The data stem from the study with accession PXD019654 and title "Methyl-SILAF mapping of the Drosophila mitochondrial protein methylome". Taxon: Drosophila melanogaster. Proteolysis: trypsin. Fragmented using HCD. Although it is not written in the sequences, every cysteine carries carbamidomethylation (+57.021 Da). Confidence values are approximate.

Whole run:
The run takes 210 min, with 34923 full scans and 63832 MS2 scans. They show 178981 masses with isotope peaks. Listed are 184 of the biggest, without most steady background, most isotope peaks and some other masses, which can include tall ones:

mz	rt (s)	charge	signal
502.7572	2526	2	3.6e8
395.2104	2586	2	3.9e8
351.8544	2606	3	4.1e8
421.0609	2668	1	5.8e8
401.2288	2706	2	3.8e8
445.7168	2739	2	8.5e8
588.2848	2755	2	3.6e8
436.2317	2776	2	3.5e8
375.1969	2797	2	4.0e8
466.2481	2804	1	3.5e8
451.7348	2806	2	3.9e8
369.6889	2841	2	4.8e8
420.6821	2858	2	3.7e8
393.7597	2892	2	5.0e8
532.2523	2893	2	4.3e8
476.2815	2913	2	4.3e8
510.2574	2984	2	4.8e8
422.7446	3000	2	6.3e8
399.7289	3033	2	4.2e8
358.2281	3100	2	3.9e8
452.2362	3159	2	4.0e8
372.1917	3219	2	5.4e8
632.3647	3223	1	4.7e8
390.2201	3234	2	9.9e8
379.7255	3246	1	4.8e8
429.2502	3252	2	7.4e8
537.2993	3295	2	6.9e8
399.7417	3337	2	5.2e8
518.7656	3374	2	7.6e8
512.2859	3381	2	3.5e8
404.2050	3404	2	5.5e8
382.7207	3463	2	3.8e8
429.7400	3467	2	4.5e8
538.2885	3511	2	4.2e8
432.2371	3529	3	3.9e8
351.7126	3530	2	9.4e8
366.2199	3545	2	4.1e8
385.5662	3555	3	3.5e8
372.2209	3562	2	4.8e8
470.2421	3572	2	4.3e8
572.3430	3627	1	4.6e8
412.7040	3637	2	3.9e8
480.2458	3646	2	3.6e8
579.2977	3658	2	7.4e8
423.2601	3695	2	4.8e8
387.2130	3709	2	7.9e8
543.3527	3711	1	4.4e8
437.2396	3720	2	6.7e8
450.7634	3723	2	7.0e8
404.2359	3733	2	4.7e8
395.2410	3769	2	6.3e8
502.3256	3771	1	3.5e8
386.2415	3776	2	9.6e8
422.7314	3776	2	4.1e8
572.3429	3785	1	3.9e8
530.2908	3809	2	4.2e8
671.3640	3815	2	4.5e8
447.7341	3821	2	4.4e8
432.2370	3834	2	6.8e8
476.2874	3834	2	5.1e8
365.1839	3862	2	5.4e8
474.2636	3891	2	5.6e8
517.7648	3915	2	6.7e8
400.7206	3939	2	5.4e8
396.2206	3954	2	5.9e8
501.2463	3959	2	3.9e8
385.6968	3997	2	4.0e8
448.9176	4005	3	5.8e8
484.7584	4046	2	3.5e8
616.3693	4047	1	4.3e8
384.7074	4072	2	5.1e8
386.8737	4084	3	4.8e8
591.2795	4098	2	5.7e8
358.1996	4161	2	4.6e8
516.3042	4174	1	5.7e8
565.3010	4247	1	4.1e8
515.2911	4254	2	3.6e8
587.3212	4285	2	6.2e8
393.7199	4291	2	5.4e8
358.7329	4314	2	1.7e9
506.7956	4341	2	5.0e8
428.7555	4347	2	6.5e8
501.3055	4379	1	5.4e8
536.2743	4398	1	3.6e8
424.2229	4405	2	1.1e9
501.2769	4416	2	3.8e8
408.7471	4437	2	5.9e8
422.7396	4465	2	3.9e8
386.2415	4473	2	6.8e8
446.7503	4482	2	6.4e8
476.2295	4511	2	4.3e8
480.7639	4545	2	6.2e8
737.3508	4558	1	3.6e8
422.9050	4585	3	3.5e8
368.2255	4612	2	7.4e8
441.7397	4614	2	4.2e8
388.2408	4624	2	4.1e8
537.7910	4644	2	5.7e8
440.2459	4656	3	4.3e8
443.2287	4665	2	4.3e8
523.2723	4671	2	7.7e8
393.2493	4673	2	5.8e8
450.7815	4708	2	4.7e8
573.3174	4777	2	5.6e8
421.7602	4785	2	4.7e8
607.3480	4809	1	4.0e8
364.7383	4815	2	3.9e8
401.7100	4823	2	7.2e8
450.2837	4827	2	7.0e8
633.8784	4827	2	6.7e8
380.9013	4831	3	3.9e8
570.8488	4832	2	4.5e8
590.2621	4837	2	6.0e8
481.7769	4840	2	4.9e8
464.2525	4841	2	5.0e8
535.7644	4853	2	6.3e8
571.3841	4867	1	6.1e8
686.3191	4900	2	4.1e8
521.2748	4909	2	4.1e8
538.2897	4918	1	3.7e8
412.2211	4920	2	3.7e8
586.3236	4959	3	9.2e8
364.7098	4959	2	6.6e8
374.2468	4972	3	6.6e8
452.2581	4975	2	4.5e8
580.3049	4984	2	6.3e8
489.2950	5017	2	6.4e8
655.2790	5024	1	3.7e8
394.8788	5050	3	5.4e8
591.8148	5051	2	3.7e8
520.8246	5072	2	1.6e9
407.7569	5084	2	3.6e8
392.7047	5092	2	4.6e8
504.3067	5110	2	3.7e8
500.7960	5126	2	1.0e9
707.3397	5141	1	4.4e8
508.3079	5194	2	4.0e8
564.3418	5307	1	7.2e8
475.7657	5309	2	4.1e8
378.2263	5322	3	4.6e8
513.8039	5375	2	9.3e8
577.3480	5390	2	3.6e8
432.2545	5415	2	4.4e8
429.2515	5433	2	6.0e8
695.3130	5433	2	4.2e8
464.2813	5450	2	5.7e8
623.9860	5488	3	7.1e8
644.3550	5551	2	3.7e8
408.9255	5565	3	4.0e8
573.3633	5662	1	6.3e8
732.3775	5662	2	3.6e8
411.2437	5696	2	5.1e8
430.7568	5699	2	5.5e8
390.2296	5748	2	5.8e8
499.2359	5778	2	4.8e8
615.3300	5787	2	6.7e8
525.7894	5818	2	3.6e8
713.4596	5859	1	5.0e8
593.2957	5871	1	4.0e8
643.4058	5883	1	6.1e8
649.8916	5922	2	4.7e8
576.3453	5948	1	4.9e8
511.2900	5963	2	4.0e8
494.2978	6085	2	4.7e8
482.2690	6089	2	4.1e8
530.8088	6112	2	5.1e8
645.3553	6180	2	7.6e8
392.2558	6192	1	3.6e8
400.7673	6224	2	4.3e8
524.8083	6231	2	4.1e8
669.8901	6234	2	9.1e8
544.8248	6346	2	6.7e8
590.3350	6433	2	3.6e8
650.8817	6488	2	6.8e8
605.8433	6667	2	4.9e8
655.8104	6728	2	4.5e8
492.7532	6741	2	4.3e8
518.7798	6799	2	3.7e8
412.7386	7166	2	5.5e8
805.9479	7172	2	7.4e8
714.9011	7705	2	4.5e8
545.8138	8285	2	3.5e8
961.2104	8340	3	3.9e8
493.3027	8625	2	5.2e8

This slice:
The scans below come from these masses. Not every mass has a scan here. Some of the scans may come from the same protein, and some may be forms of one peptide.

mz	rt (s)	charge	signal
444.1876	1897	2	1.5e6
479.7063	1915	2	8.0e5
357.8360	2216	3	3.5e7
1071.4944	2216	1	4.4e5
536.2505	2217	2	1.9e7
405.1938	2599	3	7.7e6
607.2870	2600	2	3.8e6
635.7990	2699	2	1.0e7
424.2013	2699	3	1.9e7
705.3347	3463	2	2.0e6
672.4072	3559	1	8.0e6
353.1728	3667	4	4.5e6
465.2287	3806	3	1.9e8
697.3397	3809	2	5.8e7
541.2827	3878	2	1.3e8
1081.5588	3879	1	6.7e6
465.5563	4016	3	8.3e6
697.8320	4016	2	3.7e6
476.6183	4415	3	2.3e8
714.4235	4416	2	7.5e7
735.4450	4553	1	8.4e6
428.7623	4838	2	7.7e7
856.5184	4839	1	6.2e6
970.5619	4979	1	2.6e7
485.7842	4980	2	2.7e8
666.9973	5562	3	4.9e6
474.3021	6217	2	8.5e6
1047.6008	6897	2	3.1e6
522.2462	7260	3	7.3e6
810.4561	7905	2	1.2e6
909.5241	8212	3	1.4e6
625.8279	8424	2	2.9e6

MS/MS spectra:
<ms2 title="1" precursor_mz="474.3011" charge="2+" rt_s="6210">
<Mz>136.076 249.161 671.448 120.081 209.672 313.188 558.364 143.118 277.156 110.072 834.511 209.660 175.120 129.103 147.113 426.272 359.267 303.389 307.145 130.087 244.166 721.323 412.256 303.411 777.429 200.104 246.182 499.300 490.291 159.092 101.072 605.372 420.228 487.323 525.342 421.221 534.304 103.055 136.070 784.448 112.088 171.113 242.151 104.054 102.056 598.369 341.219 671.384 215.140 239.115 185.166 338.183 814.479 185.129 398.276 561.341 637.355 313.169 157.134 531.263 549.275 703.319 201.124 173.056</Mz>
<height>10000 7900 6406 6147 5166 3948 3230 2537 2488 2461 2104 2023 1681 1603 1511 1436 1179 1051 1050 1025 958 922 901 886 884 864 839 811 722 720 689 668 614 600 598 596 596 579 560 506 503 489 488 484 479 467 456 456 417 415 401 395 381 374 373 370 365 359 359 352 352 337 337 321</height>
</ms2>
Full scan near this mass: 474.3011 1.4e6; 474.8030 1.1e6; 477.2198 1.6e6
Interpreted peaks:
y1+ +K: 147.113
y2+ +V: 246.182
y3+ +L: 359.267
y4+ +Q: 487.323
y4++: 244.166
y5+ +A: 558.364
y6+ +I: 671.448
y7+ +Y: 834.511
b2+ +LY: 277.156
y1-H2O+: 129.103
y1-NH3+: 130.087
a2+: 249.161
internal IA-CO: 157.134
internal IA: 185.129
internal AQ: 200.104
internal QL: 242.151
internal IAQ: 313.188
internal QLV: 341.219
internal AQLV: 412.256
internal IAQL: 426.272
Imm-Q: 101.072
Imm-Y: 136.076
ID: LYIAQLVK (near certain, 99%)

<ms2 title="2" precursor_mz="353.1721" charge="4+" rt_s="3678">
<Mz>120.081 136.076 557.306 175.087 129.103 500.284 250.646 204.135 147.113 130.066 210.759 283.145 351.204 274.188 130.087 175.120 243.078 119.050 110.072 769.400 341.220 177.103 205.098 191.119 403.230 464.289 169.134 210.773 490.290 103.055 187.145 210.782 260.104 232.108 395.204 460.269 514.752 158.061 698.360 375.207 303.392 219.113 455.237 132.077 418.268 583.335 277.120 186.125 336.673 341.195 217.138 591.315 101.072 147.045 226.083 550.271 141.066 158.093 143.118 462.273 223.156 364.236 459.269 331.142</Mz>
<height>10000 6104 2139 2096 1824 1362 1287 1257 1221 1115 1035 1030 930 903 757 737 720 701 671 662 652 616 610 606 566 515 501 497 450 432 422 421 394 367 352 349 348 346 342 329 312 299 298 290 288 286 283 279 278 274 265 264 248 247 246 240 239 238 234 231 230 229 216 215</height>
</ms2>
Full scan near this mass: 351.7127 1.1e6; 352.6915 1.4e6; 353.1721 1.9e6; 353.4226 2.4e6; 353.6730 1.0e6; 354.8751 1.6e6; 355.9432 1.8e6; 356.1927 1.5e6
Interpreted peaks:
y1+ +K: 147.113
y2+ +G: 204.135
y3+ +H: 341.195
y4+ +N: 455.237
y5+ +K: 583.335
y6+ +D: 698.360
y7+ +A: 769.400
y9++ +GW(+15.99): 514.752
y10++ +A: 550.271
y1-H2O+: 129.103
y1-NH3+: 130.087
y2-H2O+: 186.125
a2+: 283.145
internal FA-CO: 191.119
internal FA: 219.113
internal GW(+15.99)-CO: 232.108
internal GW(+15.99): 260.104
internal AGW(+15.99): 331.142
Imm-H: 110.072
Imm-F: 120.081
Imm-Y: 136.076
ID: YFAGW(+15.99)ADKNHGK (likely, 75%); or anything else (long shot, 25%)

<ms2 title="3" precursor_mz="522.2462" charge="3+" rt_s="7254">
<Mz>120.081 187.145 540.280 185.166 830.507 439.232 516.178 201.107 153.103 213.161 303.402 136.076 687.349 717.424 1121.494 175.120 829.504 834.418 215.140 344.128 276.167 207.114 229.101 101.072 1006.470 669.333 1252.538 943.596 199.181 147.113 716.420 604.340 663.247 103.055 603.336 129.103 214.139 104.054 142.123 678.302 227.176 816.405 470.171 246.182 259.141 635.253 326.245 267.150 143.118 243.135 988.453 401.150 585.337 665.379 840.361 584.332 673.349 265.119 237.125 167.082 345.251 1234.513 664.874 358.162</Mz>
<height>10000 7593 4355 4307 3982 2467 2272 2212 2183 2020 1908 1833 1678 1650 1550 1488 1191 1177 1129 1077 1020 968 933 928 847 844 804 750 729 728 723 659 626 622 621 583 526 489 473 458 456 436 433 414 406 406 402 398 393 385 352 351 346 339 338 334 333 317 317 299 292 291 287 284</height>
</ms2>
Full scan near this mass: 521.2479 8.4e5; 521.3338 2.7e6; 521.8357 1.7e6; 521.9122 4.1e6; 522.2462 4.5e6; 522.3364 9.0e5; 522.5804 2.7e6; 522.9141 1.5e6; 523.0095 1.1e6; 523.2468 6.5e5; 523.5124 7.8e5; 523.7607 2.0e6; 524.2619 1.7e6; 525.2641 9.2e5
Interpreted peaks:
y1+ +R: 175.120
y2+ +T: 276.167
y3+ +Y: 439.232
y4+ +T: 540.280
y5+ +F: 687.349
y6+ +F: 834.418
y8+ +GD: 1006.470
y9+ +D: 1121.494
y10+ +M: 1252.538
b2+ +TI: 215.140
y2-NH3+: 259.141
y5-H2O+: 669.333
y6-H2O+: 816.405
y8-H2O+: 988.453
a2+: 187.145
internal PM-CO: 201.107
internal PM: 229.101
internal TY-CO: 237.125
internal TY: 265.119
internal PMD: 344.128
internal PMDG: 401.150
internal PMDGD: 516.178
internal PMDGDF: 663.247
Imm-M: 104.054
Imm-F: 120.081
Imm-Y: 136.076
ID: TIPMDGDFFTYTR picked at isotope +1 (near certain, 99%)

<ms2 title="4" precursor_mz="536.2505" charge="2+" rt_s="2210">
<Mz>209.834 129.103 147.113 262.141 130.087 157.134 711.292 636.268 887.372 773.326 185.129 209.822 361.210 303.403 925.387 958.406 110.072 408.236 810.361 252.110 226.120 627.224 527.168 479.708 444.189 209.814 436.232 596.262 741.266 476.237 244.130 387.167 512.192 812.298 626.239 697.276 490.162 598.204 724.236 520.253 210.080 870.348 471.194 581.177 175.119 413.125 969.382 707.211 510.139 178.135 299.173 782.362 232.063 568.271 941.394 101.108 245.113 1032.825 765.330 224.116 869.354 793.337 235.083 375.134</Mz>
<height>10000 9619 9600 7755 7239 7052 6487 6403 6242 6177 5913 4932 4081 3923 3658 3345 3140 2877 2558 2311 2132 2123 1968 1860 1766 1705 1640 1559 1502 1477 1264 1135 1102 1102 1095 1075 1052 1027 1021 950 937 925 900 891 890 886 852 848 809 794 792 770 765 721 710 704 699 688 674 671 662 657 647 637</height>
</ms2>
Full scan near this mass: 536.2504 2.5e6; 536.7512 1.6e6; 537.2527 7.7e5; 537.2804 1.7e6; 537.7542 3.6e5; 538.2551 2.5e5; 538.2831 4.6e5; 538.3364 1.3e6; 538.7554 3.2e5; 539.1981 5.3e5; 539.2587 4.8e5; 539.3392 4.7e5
Interpreted peaks:
y1+ +K: 147.113
y2+ +D: 262.141
y3+ +V: 361.210
y4+ +D: 476.237
y5+ +C: 636.268
y6+ +H: 773.326
y6++: 387.167
y7+ +N: 887.372
y7++: 444.189
y8+ +A: 958.406
y8++: 479.708
b2+ +LA: 185.129
b3+ +N: 299.173
b4+ +H: 436.232
b5+ +C: 596.262
b6+ +D: 711.292
b7+ +V: 810.361
b8+ +D: 925.387
y1-H2O+: 129.103
y1-NH3+: 130.087
y2-H2O+: 244.130
y2-NH3+: 245.113
y7-H2O+: 869.354
y7-NH3+: 870.348
y8-NH3++: 471.194
b7-NH3+: 793.337
a2+: 157.134
a4+: 408.236
a5+: 568.271
a7+: 782.362
internal NH-CO: 224.116
internal NH: 252.110
internal CDV: 375.134
internal HCD: 413.125
internal CDVD: 490.162
internal HCDV: 512.192
internal NHCD: 527.168
Imm-K: 101.108
Imm-H: 110.072
ID: LANHCDVDK (near certain, 99%)

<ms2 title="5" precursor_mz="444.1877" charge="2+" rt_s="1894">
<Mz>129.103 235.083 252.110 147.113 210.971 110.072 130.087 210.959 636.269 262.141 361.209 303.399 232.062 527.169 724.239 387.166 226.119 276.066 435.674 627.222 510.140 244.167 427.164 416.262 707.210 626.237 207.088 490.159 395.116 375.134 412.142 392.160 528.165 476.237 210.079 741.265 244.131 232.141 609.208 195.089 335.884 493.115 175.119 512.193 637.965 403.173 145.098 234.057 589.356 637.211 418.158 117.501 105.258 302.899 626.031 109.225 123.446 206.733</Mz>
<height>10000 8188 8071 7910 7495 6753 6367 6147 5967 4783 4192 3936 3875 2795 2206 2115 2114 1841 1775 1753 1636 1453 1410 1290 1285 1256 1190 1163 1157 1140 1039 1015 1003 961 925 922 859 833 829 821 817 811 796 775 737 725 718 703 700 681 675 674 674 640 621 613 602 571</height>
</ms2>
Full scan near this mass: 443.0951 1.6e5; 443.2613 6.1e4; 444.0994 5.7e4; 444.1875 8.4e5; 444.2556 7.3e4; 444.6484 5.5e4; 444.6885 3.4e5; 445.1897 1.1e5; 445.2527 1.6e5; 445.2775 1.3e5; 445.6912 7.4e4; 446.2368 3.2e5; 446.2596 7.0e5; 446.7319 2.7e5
Compared with scan 4, the neutral mass is about 184.13 Da lighter. Shared peaks include that scan's y1+, y2+, y3+, y4+, y5+ and y6++. Moved by the same mass: scan 4's b4+ to 252.110 (b2+ here), b5+ to 412.142 (b3+ here), b6+ to 527.169 (b4+ here), b7+ to 626.237 (b5+ here), b8+ to 741.265 (b6+ here).
Interpreted peaks:
y1+ +K: 147.113
y2+ +D: 262.141
y3+ +V: 361.209
y4+ +D: 476.237
y5+ +C: 636.269
y6++ +H: 387.166
b2+ +NH: 252.110
b3+ +C: 412.142
b4+ +D: 527.169
b5+ +V: 626.237
b6+ +D: 741.265
y1-H2O+: 129.103
y1-NH3+: 130.087
y2-H2O+: 244.131
b2-NH3+: 235.083
b3-NH3+: 395.116
b4-NH3+: 510.140
b5-NH3+: 609.208
b6-NH3+: 724.239
parent-NH3++: 435.674
internal CD: 276.066
internal CDV: 375.134
internal CDVD: 490.159
internal HCDV: 512.193
Imm-H: 110.072
ID: NHCDVDK (near certain, 99%)

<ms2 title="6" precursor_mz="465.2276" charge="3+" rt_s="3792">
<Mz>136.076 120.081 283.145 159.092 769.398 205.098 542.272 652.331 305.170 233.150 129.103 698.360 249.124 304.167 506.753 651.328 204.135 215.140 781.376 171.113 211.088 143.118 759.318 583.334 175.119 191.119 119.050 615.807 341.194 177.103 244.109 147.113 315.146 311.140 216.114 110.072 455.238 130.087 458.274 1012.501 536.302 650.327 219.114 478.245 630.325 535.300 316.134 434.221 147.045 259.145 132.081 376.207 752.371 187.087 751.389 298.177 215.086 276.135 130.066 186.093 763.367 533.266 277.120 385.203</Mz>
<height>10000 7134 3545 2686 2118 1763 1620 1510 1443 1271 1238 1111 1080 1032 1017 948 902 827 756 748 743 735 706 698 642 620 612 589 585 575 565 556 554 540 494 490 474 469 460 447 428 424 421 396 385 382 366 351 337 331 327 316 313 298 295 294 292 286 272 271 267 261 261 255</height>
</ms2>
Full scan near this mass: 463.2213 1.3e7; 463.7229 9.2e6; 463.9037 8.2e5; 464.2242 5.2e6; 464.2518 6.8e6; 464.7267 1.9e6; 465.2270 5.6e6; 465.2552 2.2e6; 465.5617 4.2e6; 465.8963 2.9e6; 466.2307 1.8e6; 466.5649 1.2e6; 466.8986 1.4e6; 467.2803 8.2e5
Interpreted peaks:
y1+ +K: 147.113
y2+ +G: 204.135
y3+ +H: 341.194
y4+ +N: 455.238
y5+ +K: 583.334
y6+ +D: 698.360
y7+ +A: 769.398
y7++: 385.203
y8++ +W: 478.245
y9+ +G: 1012.501
y9++: 506.753
y10++ +A: 542.272
y11++ +F: 615.807
b2+ +YF: 311.140
y1-H2O+: 129.103
y1-NH3+: 130.087
y7-H2O+: 751.389
y7-NH3+: 752.371
y10-H2O++: 533.266
a2+: 283.145
internal FA-CO: 191.119
internal GW-CO: 216.114
internal FA: 219.114
internal GW: 244.109
internal FAG: 276.135
internal AGW: 315.146
Imm-H: 110.072
Imm-F: 120.081
Imm-Y: 136.076
Imm-W: 159.092
ID: YFAGWADKNHGK (near certain, 99%)

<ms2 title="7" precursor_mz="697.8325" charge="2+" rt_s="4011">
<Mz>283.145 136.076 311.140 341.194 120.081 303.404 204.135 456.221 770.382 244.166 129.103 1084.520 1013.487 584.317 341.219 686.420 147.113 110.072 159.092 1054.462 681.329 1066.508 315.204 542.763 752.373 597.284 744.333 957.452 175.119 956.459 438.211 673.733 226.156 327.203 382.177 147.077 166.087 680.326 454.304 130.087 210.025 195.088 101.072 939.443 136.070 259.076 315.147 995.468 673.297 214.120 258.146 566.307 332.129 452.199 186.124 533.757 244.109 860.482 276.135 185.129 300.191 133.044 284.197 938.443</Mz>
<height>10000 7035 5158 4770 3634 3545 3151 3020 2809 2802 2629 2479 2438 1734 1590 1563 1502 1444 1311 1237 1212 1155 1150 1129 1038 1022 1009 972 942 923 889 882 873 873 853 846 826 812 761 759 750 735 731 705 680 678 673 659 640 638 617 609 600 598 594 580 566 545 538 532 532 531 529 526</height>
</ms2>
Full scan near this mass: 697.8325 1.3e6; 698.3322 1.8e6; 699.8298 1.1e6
Compared with scan 6, this peptide measures about 0.99 Da heavier. The peaks in common include scan 6's b2+, y1+, y2+ and y3+. Shifted by that mass, divided by the ion's charge: that scan's y4+ to 456.221, y5+ to 584.317, y7+ to 770.382, y9+ to 1013.487, y10++ to 542.763.
Interpreted peaks:
y1+ +K: 147.113
y2+ +G: 204.135
y3+ +H: 341.194
y4+ +N(+0.98): 456.221
y5+ +K: 584.317
y7+ +AD: 770.382
y8+ +W: 956.459
y9+ +G: 1013.487
y10+ +A: 1084.520
y10++: 542.763
b2+ +YF: 311.140
b3+ +A: 382.177
b8+: 939.443
b9+ +N(+0.98): 1054.462
y1-H2O+: 129.103
y1-NH3+: 130.087
y2-H2O+: 186.124
y4-H2O+: 438.211
y6-H2O+: 681.329
y7-H2O+: 752.373
y8-H2O+: 938.443
y9-H2O+: 995.468
y10-H2O+: 1066.508
y10-H2O++: 533.757
a2+: 283.145
internal HG: 195.088
internal GW: 244.109
internal FAG: 276.135
internal AGW: 315.147
Imm-H: 110.072
Imm-F: 120.081
Imm-Y: 136.076
Imm-W: 159.092
ID: YFAGWADKN(+0.98)HGK (near certain, 99%)

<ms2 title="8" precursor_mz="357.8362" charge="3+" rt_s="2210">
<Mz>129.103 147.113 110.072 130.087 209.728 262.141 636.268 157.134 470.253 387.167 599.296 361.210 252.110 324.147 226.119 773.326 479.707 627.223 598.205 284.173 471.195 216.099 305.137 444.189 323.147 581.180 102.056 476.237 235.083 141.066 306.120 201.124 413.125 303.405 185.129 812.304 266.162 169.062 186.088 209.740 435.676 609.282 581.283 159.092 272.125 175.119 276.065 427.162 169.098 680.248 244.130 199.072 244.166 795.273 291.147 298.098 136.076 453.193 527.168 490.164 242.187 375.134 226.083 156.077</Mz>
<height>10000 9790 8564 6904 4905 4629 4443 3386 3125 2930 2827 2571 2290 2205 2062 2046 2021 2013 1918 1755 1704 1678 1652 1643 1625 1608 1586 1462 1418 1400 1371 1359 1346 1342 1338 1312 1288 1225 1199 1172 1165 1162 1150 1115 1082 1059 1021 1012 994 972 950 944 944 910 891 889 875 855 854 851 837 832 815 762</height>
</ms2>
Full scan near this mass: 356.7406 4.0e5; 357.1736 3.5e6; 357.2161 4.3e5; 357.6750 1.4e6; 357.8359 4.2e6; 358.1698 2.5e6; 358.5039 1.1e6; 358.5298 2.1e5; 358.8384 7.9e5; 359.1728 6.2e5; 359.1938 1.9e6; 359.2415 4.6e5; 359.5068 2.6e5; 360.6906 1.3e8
The same neutral mass as scan 4, at another charge and at about the same time. The peaks in common include that scan's y2+, y3+, y4+, y5+, y6+, y6++, y7++ and y8++.
Interpreted peaks:
y1+ +K: 147.113
y2+ +D: 262.141
y3+ +V: 361.210
y4+ +D: 476.237
y5+ +C: 636.268
y6+ +H: 773.326
y6++: 387.167
y7++ +N: 444.189
y8++ +A: 479.707
b2+ +LA: 185.129
y1-H2O+: 129.103
y1-NH3+: 130.087
y2-H2O+: 244.130
y7-NH3++: 435.676
y8-NH3++: 471.195
a2+: 157.134
internal AN: 186.088
internal NH: 252.110
internal CD: 276.065
internal HC: 298.098
internal ANH: 323.147
internal CDV: 375.134
internal HCD: 413.125
internal CDVD: 490.164
internal NHCD: 527.168
Imm-H: 110.072
ID: LANHCDVDK (near certain, 99%)

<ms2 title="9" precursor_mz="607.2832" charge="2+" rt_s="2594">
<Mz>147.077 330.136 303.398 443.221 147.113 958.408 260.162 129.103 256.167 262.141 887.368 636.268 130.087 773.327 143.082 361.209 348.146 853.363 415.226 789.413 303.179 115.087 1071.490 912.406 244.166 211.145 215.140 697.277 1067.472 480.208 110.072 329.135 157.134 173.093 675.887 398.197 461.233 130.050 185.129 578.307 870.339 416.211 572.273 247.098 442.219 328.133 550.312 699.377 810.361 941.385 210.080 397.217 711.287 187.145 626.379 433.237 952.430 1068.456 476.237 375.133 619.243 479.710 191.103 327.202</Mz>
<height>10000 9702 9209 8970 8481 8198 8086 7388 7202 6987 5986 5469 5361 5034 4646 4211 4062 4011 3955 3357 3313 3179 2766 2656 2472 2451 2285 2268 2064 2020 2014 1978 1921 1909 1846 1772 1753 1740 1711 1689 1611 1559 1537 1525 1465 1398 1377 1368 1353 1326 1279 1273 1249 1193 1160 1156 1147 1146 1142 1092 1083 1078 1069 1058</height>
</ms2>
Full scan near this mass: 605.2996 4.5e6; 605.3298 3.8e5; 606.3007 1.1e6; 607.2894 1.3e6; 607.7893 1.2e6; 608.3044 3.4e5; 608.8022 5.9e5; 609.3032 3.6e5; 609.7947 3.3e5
Against scan 8, the neutral mass is about 142.07 Da heavier. Recurring here: scan 8's y1+, y2+, y3+, y4+, y5+, y6+ and y8++. Moved by the same mass: that scan's b2+ to 327.202 (b4+ here).
Interpreted peaks:
y1+ +K: 147.113
y2+ +D: 262.141
y3+ +V: 361.209
y4+ +D: 476.237
y5+ +C: 636.268
y6+ +H: 773.327
y7+ +N: 887.368
y8+ +A: 958.408
y8++: 479.710
y9+ +L: 1071.490
b2+ +AA: 143.082
b3+ +L: 256.167
b4+ +A: 327.202
b6+ +NH: 578.307
b8+ +CD: 853.363
b9+ +V: 952.430
y1-H2O+: 129.103
y1-NH3+: 130.087
y5-NH3+: 619.243
y7-NH3+: 870.339
y8-NH3+: 941.385
a2+: 115.087
a6+: 550.312
internal AL-CO: 157.134
internal AL: 185.129
internal CDV: 375.133
Imm-H: 110.072
ID: AALANHCDVDK (very likely, 90%)

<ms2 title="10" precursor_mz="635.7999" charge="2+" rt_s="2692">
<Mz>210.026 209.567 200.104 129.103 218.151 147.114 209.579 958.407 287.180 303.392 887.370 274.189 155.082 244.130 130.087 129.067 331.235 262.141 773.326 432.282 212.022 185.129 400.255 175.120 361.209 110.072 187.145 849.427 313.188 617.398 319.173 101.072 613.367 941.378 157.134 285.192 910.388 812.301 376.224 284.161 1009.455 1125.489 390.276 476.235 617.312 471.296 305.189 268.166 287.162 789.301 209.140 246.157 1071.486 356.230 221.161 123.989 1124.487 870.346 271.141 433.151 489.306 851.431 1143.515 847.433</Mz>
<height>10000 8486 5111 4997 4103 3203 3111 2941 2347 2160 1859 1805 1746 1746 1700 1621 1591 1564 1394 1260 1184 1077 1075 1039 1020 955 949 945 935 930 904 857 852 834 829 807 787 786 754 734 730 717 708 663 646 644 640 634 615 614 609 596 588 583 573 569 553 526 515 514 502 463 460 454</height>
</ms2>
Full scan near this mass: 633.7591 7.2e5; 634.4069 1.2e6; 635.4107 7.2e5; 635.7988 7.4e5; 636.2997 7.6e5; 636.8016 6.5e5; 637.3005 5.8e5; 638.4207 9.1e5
Compared with scan 9, this peptide measures about 57.03 Da heavier. Shared peaks include that scan's y1+, y2+, y3+, y4+, y6+, y7+, y8+ and y9+. Shifted by that mass: that scan's b8+ to 910.388 (b9+ here), b9+ to 1009.455 (b10+ here).
Interpreted peaks:
y1+ +K: 147.114
y2+ +D: 262.141
y3+ +V: 361.209
y4+ +D: 476.235
y6+ +HC: 773.326
y7+ +N: 887.370
y8+ +A: 958.407
y9+ +L: 1071.486
b2+ +GA: 129.067
b3+ +A: 200.104
b4+ +L: 313.188
b9+: 910.388
b10+ +V: 1009.455
b11+ +D: 1124.487
y1-H2O+: 129.103
y1-NH3+: 130.087
y2-H2O+: 244.130
y7-NH3+: 870.346
y8-NH3+: 941.378
b7-H2O+: 617.312
a2+: 101.072
a4+: 285.192
Imm-H: 110.072
b11+ iso1: 1125.489
ID: GAALANHCDVDK (near certain, 99%)

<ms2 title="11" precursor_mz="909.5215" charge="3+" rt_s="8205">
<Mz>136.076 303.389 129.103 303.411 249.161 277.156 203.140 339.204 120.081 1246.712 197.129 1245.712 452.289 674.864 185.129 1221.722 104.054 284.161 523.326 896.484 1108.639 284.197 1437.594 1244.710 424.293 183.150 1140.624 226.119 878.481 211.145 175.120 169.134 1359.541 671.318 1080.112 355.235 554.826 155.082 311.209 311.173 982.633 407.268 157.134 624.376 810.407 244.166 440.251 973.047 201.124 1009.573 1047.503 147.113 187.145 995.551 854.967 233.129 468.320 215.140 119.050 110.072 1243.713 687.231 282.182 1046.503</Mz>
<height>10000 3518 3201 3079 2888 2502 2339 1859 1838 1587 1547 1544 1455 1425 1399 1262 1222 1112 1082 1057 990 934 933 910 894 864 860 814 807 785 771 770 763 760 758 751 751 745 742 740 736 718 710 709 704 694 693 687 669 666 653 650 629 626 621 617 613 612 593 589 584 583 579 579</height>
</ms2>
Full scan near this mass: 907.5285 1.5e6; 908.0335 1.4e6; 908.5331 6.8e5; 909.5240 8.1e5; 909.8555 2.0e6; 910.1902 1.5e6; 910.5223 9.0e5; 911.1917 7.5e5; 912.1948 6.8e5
Interpreted peaks:
y2+ +IA: 203.140
b4+: 339.204
b5+ +L: 452.289
b6+ +A: 523.326
b7+ +T: 624.376
b10+ +GNT: 896.484
b11+ +I: 1009.573
b12+ +V: 1108.639
b13+ +L: 1221.722
y2-H2O+: 185.129
b10-H2O+: 878.481
b20-H2O++: 973.047
b22-H2O++: 1080.112
a4+: 311.209
a5+: 424.293
internal GPA: 226.119
internal PAL: 282.182
Imm-Y: 136.076
ID: LGPALATGNTIVLKPAEQTSLTALYIA (very likely, 90%)

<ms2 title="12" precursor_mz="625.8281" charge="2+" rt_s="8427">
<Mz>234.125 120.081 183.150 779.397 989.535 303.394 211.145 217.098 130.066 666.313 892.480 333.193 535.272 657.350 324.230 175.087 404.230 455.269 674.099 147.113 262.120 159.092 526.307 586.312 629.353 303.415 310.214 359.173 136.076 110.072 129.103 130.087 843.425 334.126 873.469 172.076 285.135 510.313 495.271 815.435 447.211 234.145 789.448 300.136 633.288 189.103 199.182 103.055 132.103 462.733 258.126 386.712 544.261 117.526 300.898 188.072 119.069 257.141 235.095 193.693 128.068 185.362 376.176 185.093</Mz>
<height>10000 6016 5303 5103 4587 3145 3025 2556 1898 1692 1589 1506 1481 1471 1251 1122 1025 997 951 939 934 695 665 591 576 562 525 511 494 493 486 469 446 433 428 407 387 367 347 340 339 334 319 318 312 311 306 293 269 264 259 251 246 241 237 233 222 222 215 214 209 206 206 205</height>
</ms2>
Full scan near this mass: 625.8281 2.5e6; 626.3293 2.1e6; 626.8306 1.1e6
Interpreted peaks:
y1+ +K: 147.113
y2+ +W: 333.193
y3+ +A: 404.230
y4+ +M: 535.272
y5+ +M: 666.313
y6+ +L: 779.397
y7+ +I: 892.480
y8+ +P: 989.535
y8++: 495.271
b2+ +NF: 262.120
b3+ +P: 359.173
y1-H2O+: 129.103
y1-NH3+: 130.087
a2+: 234.125
internal PI-CO: 183.150
internal PI: 211.145
internal AW: 258.126
internal PIL: 324.230
internal MMA: 334.126
internal LMM: 376.176
internal LMMA: 447.211
internal PILM: 455.269
internal PILMM: 586.312
internal PILMMA: 657.350
Imm-F: 120.081
Imm-W: 159.092
ID: NFPILMMAWK (near certain, 99%)

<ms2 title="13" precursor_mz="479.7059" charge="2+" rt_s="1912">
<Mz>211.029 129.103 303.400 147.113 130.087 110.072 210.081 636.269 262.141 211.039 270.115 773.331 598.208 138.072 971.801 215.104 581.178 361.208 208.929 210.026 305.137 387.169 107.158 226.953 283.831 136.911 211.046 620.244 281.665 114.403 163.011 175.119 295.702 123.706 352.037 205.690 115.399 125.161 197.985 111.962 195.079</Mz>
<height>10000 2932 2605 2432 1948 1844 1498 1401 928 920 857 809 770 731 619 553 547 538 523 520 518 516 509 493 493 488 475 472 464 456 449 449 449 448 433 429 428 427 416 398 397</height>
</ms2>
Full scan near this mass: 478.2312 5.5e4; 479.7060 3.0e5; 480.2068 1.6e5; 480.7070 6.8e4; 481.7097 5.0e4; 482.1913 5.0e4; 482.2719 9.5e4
Relative to scan 5, this peptide measures about 71.04 Da heavier. The peaks in common include that scan's y1+, y2+, y3+, y5+ and y6++. Moved by the same mass: that scan's b4+ to 598.208 (b5+ here).
Interpreted peaks:
y1+ +K: 147.113
y2+ +D: 262.141
y3+ +V: 361.208
y5+ +CD: 636.269
y6+ +H: 773.331
y6++: 387.169
b5+: 598.208
y1-H2O+: 129.103
y1-NH3+: 130.087
b3-H2O+: 305.137
b5-NH3+: 581.178
Imm-H: 110.072
ID: ANHCDVDK (near certain, 99%)

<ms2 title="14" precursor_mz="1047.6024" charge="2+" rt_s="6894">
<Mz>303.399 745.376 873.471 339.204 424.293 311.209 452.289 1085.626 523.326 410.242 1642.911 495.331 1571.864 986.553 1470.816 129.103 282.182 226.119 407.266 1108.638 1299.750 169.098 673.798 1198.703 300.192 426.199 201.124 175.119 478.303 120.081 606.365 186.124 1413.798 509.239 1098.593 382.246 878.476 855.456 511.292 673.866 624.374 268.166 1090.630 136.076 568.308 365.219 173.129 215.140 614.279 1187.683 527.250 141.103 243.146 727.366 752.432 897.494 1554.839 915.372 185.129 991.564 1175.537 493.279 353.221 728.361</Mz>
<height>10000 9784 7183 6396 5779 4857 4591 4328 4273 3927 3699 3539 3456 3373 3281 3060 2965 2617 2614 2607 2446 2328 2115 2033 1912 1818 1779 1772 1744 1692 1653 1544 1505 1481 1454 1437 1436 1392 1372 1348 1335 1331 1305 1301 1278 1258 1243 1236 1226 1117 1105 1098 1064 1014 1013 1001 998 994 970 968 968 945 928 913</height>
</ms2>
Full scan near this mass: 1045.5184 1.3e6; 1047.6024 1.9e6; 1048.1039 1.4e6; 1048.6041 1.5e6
Compared with scan 11, the neutral mass is about 632.35 Da lighter. The peaks in common include that scan's b4+, b5+, b6+, b7+ and b12+.
Interpreted peaks:
y7+: 745.376
y8+ +K: 873.471
y9+ +L: 986.553
y10+ +V: 1085.626
y11+ +I: 1198.703
y12+ +T: 1299.750
y13+ +N: 1413.798
y14+ +G: 1470.816
y15+ +T: 1571.864
y16+ +A: 1642.911
b3+ +LGP: 268.166
b4+ +A: 339.204
b5+ +L: 452.289
b6+ +A: 523.326
b7+ +T: 624.374
b12+: 1108.638
y2-H2O+: 201.124
y7-H2O+: 727.366
y8-H2O+: 855.456
y15-NH3+: 1554.839
b7-H2O+: 606.365
b10-H2O+: 878.476
b11-H2O+: 991.564
b12-H2O+: 1090.630
a4+: 311.209
a5+: 424.293
a6+: 495.331
internal PA-CO: 141.103
internal PA: 169.098
internal AL: 185.129
internal TI: 215.140
internal GPA: 226.119
internal PAL: 282.182
internal PALA: 353.221
internal PAEQ: 426.199
internal PALATG: 511.292
internal PAEQT: 527.250
internal PAEQTS: 614.279
ID: LGPALATGNTIVLKPAEQTSL (near certain, 99%)

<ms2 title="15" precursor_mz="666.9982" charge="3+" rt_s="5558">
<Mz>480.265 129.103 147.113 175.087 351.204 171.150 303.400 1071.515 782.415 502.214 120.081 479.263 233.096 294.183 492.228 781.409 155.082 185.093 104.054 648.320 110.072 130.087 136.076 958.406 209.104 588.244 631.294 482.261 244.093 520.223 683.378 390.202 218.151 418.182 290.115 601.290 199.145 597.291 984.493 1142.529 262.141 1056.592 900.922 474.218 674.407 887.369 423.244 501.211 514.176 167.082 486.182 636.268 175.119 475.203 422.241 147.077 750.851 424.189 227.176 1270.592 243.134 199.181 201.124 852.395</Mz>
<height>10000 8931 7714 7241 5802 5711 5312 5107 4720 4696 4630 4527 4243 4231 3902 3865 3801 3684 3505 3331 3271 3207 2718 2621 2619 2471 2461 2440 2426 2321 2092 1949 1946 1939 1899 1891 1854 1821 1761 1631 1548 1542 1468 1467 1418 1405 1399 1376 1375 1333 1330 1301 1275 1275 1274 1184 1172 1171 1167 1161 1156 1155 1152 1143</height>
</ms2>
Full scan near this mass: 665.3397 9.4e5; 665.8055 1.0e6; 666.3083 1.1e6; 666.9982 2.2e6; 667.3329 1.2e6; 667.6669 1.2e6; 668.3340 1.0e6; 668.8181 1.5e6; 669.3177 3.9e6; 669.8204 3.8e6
Compared with scan 10, the neutral mass is about 728.39 Da heavier. The peaks in common include that scan's y1+, y2+, y7+ and y8+.
Interpreted peaks:
y1+ +K: 147.113
y2+ +D: 262.141
y5+ +CDV: 636.268
y7+ +NH: 887.369
y8+ +A: 958.406
y10+ +AL: 1142.529
y12+ +GA: 1270.592
y17++: 852.395
y18++ +P: 900.922
b2+ +VV: 199.145
y1-H2O+: 129.103
y1-NH3+: 130.087
a2+: 171.150
Imm-H: 110.072
Imm-F: 120.081
ID: VVPGFGTAGAALANHCDVDK (very likely, 90%)

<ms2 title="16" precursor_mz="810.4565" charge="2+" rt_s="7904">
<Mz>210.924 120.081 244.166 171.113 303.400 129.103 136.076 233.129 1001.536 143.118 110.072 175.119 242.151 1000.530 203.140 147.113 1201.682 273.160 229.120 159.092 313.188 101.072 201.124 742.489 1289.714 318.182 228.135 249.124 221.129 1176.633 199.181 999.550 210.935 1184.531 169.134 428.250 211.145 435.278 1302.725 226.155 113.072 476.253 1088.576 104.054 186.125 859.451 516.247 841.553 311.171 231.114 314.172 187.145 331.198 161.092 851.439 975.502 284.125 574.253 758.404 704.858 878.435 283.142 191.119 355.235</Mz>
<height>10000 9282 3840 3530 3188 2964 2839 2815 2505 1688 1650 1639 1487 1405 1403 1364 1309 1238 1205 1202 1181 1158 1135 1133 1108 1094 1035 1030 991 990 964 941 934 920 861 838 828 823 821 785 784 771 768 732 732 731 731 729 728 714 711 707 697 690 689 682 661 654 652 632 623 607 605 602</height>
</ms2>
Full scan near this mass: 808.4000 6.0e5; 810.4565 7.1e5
Interpreted peaks:
y2+ +LA: 203.140
y3+ +Q: 331.198
y7+: 742.489
y8+ +V: 841.553
y12+: 1201.682
y13+ +T: 1302.725
b2+ +VA: 171.113
b3+ +F: 318.182
b5+ +TG: 476.253
b9+: 878.435
b12+ +GKL: 1176.633
b13+ +I: 1289.714
y3-H2O+: 313.188
y3-NH3+: 314.172
a2+: 143.118
internal LIQ: 355.235
Imm-Q: 101.072
Imm-F: 120.081
ID: VAFTGSTDVGKLIQLA (near certain, 99%)

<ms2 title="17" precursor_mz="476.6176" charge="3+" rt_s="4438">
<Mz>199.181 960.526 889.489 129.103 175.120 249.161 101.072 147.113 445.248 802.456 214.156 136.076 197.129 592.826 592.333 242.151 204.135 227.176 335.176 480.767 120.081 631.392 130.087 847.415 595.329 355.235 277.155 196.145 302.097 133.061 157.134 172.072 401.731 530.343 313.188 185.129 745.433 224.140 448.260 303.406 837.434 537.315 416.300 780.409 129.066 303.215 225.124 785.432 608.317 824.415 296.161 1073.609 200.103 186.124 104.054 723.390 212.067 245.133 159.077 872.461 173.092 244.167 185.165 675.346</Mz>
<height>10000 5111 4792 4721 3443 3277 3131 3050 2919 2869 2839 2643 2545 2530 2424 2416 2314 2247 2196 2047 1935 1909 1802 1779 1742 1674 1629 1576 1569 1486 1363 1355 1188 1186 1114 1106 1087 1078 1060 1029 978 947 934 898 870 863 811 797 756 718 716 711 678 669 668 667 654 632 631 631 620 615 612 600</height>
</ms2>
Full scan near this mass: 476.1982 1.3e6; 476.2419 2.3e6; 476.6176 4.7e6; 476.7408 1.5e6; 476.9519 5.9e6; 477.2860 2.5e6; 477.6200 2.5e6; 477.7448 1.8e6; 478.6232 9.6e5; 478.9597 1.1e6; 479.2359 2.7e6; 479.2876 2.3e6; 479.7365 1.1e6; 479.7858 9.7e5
Interpreted peaks:
y1+ +R: 175.120
y2+ +K: 303.215
y3+ +L: 416.300
y4+ +N: 530.343
y5+ +T: 631.392
y6+ +N: 745.433
y7+ +G: 802.456
y7++: 401.731
y8+ +S: 889.489
y8++: 445.248
y9+ +A: 960.526
y9++: 480.767
y10+ +L: 1073.609
b2+ +LI: 227.176
b3+ +Q: 355.235
y7-NH3+: 785.432
y8-NH3+: 872.461
y11-H2O++: 592.333
y11-NH3++: 592.826
a2+: 199.181
internal LA-CO: 157.134
internal AS: 159.077
internal GN: 172.072
internal LA: 185.129
internal IQ-CO: 214.156
internal IQ: 242.151
internal QLA: 313.188
Imm-Q: 101.072
ID: LIQLASGNTNLKR (near certain, 99%)

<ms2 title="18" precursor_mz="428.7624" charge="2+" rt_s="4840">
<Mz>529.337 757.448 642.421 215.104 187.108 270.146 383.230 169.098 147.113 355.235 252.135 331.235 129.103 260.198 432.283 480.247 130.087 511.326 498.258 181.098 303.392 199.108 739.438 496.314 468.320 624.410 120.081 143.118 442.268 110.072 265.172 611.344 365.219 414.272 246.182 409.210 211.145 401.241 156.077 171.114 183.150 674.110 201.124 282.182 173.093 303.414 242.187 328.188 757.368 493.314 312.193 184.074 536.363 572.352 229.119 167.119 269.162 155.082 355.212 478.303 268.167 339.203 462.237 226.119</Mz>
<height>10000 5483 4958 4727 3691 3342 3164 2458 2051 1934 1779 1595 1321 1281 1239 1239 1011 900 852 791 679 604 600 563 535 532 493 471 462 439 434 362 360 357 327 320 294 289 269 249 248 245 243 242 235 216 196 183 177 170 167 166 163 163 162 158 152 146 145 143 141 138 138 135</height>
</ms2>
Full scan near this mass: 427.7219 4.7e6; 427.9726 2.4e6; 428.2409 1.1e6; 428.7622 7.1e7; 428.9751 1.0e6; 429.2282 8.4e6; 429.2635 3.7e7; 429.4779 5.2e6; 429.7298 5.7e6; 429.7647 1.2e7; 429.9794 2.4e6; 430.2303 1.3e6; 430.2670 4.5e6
Interpreted peaks:
y1+ +K: 147.113
y2+ +I: 260.198
y3+ +A: 331.235
y4+ +T: 432.283
y5+ +P: 529.337
y5++: 265.172
y6+ +L: 642.421
y7+ +D: 757.448
b2+ +VD: 215.104
b3+ +L: 328.188
y1-H2O+: 129.103
y1-NH3+: 130.087
y2-H2O+: 242.187
y4-H2O+: 414.272
y5-H2O+: 511.326
y6-H2O+: 624.410
y7-H2O+: 739.438
a2+: 187.108
internal TA-H2O: 155.082
internal PT-CO: 171.114
internal TA: 173.093
internal PT-H2O: 181.098
internal LP-CO: 183.150
internal PT: 199.108
internal DL-CO: 201.124
internal LP: 211.145
internal DL: 229.119
internal PTA-H2O: 252.135
internal PTA: 270.146
internal LPT: 312.193
internal LPTA: 383.230
ID: VDLPTAIK (near certain, 99%)

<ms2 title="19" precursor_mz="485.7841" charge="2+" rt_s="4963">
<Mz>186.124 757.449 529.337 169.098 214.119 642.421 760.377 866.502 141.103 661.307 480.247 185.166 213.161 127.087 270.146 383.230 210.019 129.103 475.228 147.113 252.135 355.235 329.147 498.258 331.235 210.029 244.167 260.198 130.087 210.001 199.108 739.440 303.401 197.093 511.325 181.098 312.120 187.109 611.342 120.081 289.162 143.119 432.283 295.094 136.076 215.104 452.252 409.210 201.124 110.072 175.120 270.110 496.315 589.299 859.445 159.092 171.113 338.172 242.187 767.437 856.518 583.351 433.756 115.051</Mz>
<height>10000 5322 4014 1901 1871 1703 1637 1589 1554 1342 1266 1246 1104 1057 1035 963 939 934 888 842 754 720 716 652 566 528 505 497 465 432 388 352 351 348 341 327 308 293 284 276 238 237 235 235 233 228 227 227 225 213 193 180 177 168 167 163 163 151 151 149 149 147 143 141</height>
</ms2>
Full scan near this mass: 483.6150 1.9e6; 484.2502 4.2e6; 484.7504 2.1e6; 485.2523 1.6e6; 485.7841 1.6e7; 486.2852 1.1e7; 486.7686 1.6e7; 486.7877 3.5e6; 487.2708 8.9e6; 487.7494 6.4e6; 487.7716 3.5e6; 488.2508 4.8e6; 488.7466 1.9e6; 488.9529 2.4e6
Compared with scan 18, the neutral mass is about 114.04 Da heavier. The peaks in common include scan 18's y1+, y2+, y3+, y4+, y5+, y6+ and y7+. Moved by the same mass: scan 18's b2+ to 329.147 (b3+ here).
Interpreted peaks:
y1+ +K: 147.113
y2+ +I: 260.198
y3+ +A: 331.235
y4+ +T: 432.283
y5+ +P: 529.337
y6+ +L: 642.421
y7+ +D: 757.449
y8+ +V: 856.518
b2+ +NV: 214.119
b3+ +D: 329.147
y1-H2O+: 129.103
y1-NH3+: 130.087
y2-H2O+: 242.187
y5-H2O+: 511.325
y7-H2O+: 739.440
b2-NH3+: 197.093
b3-NH3+: 312.120
a2+: 186.124
internal PT-CO: 171.113
internal PT-H2O: 181.098
internal VD-CO: 187.109
internal PT: 199.108
internal VD: 215.104
internal PTA-H2O: 252.135
internal PTA: 270.146
internal LPTA: 383.230
ID: NVDLPTAIK (near certain, 99%)

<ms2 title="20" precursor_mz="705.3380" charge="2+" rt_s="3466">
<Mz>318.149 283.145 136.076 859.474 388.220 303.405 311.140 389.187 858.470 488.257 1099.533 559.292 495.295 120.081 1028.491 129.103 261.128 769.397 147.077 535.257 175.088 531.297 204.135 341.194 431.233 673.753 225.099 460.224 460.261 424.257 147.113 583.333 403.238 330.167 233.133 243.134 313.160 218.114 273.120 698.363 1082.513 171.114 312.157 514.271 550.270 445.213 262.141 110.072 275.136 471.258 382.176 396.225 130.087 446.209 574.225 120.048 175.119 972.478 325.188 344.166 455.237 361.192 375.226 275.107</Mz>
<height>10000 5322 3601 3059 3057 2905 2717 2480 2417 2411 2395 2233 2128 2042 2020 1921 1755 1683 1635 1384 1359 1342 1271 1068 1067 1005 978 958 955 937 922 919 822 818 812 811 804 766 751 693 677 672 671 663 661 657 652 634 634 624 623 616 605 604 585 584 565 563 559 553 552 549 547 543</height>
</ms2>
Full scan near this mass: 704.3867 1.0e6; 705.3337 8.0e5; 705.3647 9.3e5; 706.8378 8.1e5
Relative to scan 6, the neutral mass is about 16.00 Da heavier. Shared peaks include scan 6's b2+, y1+, y2+, y3+, y4+, y5+, y6+ and y7+. Shifted by that mass, divided by the ion's charge: scan 6's y9+ to 1028.491, y10++ to 550.270.
Interpreted peaks:
y1+ +K: 147.113
y2+ +G: 204.135
y3+ +H: 341.194
y4+ +N: 455.237
y5+ +K: 583.333
y6+ +D: 698.363
y7+ +A: 769.397
y9+ +GW(+15.99): 1028.491
y10+ +A: 1099.533
y10++: 550.270
b2+ +YF: 311.140
b3+ +A: 382.176
y1-H2O+: 129.103
y1-NH3+: 130.087
y10-NH3+: 1082.513
a2+: 283.145
Imm-H: 110.072
Imm-F: 120.081
Imm-Y: 136.076
ID: YFAGW(+15.99)ADKNHGK (likely, 75%); or anything else (long shot, 25%)

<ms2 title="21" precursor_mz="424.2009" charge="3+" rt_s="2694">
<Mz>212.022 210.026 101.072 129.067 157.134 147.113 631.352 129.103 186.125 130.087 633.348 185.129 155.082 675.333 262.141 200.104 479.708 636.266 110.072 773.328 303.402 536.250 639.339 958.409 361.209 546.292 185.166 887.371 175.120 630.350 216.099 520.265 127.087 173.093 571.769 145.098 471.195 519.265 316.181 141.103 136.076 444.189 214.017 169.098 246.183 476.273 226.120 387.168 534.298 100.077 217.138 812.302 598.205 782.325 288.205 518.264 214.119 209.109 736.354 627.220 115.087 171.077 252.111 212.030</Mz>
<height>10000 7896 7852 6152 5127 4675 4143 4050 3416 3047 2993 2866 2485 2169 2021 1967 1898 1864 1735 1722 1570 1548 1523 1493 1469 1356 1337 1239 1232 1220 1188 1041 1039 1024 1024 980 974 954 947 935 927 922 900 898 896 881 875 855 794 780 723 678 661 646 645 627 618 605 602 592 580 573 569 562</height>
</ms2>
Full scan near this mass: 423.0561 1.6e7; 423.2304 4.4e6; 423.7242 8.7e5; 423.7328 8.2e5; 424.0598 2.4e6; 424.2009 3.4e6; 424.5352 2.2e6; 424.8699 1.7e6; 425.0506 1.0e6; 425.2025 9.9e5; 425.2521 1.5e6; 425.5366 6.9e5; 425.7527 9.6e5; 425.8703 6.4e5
The same neutral mass as scan 10, at another charge and at about the same time. Shared peaks include scan 10's b2+, b3+, y1+, y2+, y3+, y6+, y7+ and y8+.
Interpreted peaks:
y1+ +K: 147.113
y2+ +D: 262.141
y3+ +V: 361.209
y5+ +CD: 636.266
y6+ +H: 773.328
y6++: 387.168
y7+ +N: 887.371
y7++: 444.189
y8+ +A: 958.409
y8++: 479.708
y9++ +L: 536.250
y10++ +A: 571.769
b2+ +GA: 129.067
b3+ +A: 200.104
y1-H2O+: 129.103
y1-NH3+: 130.087
y8-NH3++: 471.195
a2+: 101.072
Imm-H: 110.072
ID: GAALANHCDVDK (near certain, 99%)

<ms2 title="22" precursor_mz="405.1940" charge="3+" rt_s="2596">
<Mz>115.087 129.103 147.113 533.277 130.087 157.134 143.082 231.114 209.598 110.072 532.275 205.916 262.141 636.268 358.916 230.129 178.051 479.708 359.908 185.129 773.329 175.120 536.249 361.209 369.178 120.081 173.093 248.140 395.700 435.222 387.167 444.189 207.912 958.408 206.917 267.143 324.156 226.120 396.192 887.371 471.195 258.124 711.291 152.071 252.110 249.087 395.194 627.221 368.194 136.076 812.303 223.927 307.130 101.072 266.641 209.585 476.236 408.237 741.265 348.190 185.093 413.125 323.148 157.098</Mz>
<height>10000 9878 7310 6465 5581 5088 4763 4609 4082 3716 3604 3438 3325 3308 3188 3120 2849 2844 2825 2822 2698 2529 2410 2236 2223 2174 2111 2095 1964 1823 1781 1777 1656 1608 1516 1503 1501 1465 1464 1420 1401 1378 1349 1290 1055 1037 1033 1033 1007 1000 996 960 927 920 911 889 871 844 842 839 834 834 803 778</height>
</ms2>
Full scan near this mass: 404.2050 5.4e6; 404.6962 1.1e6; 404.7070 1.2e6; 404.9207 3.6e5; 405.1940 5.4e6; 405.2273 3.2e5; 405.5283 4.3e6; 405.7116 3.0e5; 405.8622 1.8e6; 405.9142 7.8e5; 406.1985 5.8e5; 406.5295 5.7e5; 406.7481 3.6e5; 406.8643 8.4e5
The same neutral mass as scan 9, at another charge and at about the same time. Shared peaks include scan 9's y2+, y3+, y4+, y5+, y6+, y7+, y8+ and y8++.
Interpreted peaks:
y1+ +K: 147.113
y2+ +D: 262.141
y3+ +V: 361.209
y4+ +D: 476.236
y5+ +C: 636.268
y6+ +H: 773.329
y6++: 387.167
y7+ +N: 887.371
y7++: 444.189
y8+ +A: 958.408
y8++: 479.708
y9++ +L: 536.249
b2+ +AA: 143.082
y1-H2O+: 129.103
y1-NH3+: 130.087
y8-NH3++: 471.195
a2+: 115.087
internal ANH: 323.148
internal HCD: 413.125
Imm-H: 110.072
ID: AALANHCDVDK (near certain, 99%)

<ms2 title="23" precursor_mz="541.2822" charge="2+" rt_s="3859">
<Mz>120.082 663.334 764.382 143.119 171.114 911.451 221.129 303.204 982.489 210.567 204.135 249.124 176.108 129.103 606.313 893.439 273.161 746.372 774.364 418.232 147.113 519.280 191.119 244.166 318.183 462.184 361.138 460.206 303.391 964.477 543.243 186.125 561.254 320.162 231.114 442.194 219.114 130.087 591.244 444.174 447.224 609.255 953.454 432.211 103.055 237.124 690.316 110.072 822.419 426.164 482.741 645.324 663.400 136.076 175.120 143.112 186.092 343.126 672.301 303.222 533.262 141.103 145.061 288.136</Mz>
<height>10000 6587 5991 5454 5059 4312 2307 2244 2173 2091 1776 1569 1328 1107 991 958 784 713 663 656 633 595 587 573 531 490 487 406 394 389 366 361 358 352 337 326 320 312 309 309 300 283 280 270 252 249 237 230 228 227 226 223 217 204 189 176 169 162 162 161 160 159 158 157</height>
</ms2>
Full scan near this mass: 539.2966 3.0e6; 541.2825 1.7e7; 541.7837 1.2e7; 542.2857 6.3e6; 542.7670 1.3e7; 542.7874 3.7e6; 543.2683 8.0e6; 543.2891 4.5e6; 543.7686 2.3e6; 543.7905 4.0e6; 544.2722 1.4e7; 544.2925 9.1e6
Against scan 16, this peptide measures about 538.35 Da lighter. The peaks in common include that scan's b2+ and b3+. Shifted by that mass: scan 16's y7+ to 204.135 (y2+ here), y8+ to 303.204 (y3+ here), y12+ to 663.334 (y7+ here), y13+ to 764.382 (y8+ here).
Interpreted peaks:
y1+ +K: 147.113
y2+ +G: 204.135
y3+ +V: 303.204
y4+ +D: 418.232
y5+ +T: 519.280
y6+ +S: 606.313
y7+ +G: 663.334
y8+ +T: 764.382
y9+ +F: 911.451
y10+ +A: 982.489
b2+ +VA: 171.114
b3+ +F: 318.183
y1-H2O+: 129.103
y1-NH3+: 130.087
y2-H2O+: 186.125
y7-H2O+: 645.324
y8-H2O+: 746.372
y9-H2O+: 893.439
y9-H2O++: 447.224
y10-H2O+: 964.477
y10-H2O++: 482.741
a2+: 143.119
internal GS: 145.061
internal AF-CO: 191.119
internal AF: 219.114
internal FT-CO: 221.129
internal FT-H2O: 231.114
internal FT: 249.124
internal AFT: 320.162
internal GSTD: 361.138
Imm-F: 120.082
ID: VAFTGSTDVGK (near certain, 99%)

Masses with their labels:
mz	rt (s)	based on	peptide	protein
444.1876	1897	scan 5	NHCDVDK	aldehyde dehydrogenase (NAD(+)) (Q4QPQ0)
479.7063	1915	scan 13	ANHCDVDK	aldehyde dehydrogenase (NAD(+)) (Q4QPQ0)
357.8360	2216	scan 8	LANHCDVDK	aldehyde dehydrogenase (NAD(+)) (Q4QPQ0)
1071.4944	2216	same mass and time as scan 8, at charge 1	LANHCDVDK	aldehyde dehydrogenase (NAD(+)) (Q4QPQ0)
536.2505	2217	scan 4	LANHCDVDK	aldehyde dehydrogenase (NAD(+)) (Q4QPQ0)
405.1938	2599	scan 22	AALANHCDVDK	aldehyde dehydrogenase (NAD(+)) (Q4QPQ0)
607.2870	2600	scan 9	AALANHCDVDK	aldehyde dehydrogenase (NAD(+)) (Q4QPQ0)
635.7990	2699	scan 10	GAALANHCDVDK	aldehyde dehydrogenase (NAD(+)) (Q4QPQ0)
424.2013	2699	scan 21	GAALANHCDVDK	aldehyde dehydrogenase (NAD(+)) (Q4QPQ0)
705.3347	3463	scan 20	YFAGW(+15.99)ADKNHGK (uncertain)	aldehyde dehydrogenase (NAD(+)) (Q4QPQ0), if the peptide is right
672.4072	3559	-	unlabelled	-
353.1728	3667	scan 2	YFAGW(+15.99)ADKNHGK (uncertain)	aldehyde dehydrogenase (NAD(+)) (Q4QPQ0), if the peptide is right
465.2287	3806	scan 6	YFAGWADKNHGK	aldehyde dehydrogenase (NAD(+)) (Q4QPQ0)
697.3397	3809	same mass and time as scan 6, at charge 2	YFAGWADKNHGK	aldehyde dehydrogenase (NAD(+)) (Q4QPQ0)
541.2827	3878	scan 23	VAFTGSTDVGK	aldehyde dehydrogenase (NAD(+)) (Q4QPQ0)
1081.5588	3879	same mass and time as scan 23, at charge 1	VAFTGSTDVGK	aldehyde dehydrogenase (NAD(+)) (Q4QPQ0)
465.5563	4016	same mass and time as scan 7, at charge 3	YFAGWADKN(+0.98)HGK	aldehyde dehydrogenase (NAD(+)) (Q4QPQ0)
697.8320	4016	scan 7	YFAGWADKN(+0.98)HGK	aldehyde dehydrogenase (NAD(+)) (Q4QPQ0)
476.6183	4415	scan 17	LIQLASGNTNLKR	aldehyde dehydrogenase (NAD(+)) (Q4QPQ0)
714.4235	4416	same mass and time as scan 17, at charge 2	LIQLASGNTNLKR	aldehyde dehydrogenase (NAD(+)) (Q4QPQ0)
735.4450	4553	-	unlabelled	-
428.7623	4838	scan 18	VDLPTAIK	aldehyde dehydrogenase (NAD(+)) (Q4QPQ0)
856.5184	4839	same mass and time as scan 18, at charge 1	VDLPTAIK	aldehyde dehydrogenase (NAD(+)) (Q4QPQ0)
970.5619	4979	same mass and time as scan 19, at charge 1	NVDLPTAIK	aldehyde dehydrogenase (NAD(+)) (Q4QPQ0)
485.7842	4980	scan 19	NVDLPTAIK	aldehyde dehydrogenase (NAD(+)) (Q4QPQ0)
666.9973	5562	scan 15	VVPGFGTAGAALANHCDVDK	aldehyde dehydrogenase (NAD(+)) (Q4QPQ0)
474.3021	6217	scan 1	LYIAQLVK	aldehyde dehydrogenase (NAD(+)) (Q4QPQ0)
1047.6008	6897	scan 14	LGPALATGNTIVLKPAEQTSL	aldehyde dehydrogenase (NAD(+)) (Q4QPQ0)
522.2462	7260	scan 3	TIPMDGDFFTYTR picked at isotope +1	aldehyde dehydrogenase (NAD(+)) (Q4QPQ0)
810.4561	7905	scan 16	VAFTGSTDVGKLIQLA	aldehyde dehydrogenase (NAD(+)) (Q4QPQ0)
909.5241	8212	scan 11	LGPALATGNTIVLKPAEQTSLTALYIA	aldehyde dehydrogenase (NAD(+)) (Q4QPQ0)
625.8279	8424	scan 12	NFPILMMAWK	aldehyde dehydrogenase (NAD(+)) (Q4QPQ0)

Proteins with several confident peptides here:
- Scans 1, 3, 4, 5, 6, 7, 8, 9, 10, 11, 12, 13, 14, 15, 16, 17, 18, 19, 21, 22 and 23: 17 peptides of aldehyde dehydrogenase (NAD(+)) (Q4QPQ0). These scans cover residues 182-190, 194-218, 232-272 and 283-326 of its 563 residues. Scans 2 and 20 may belong here too.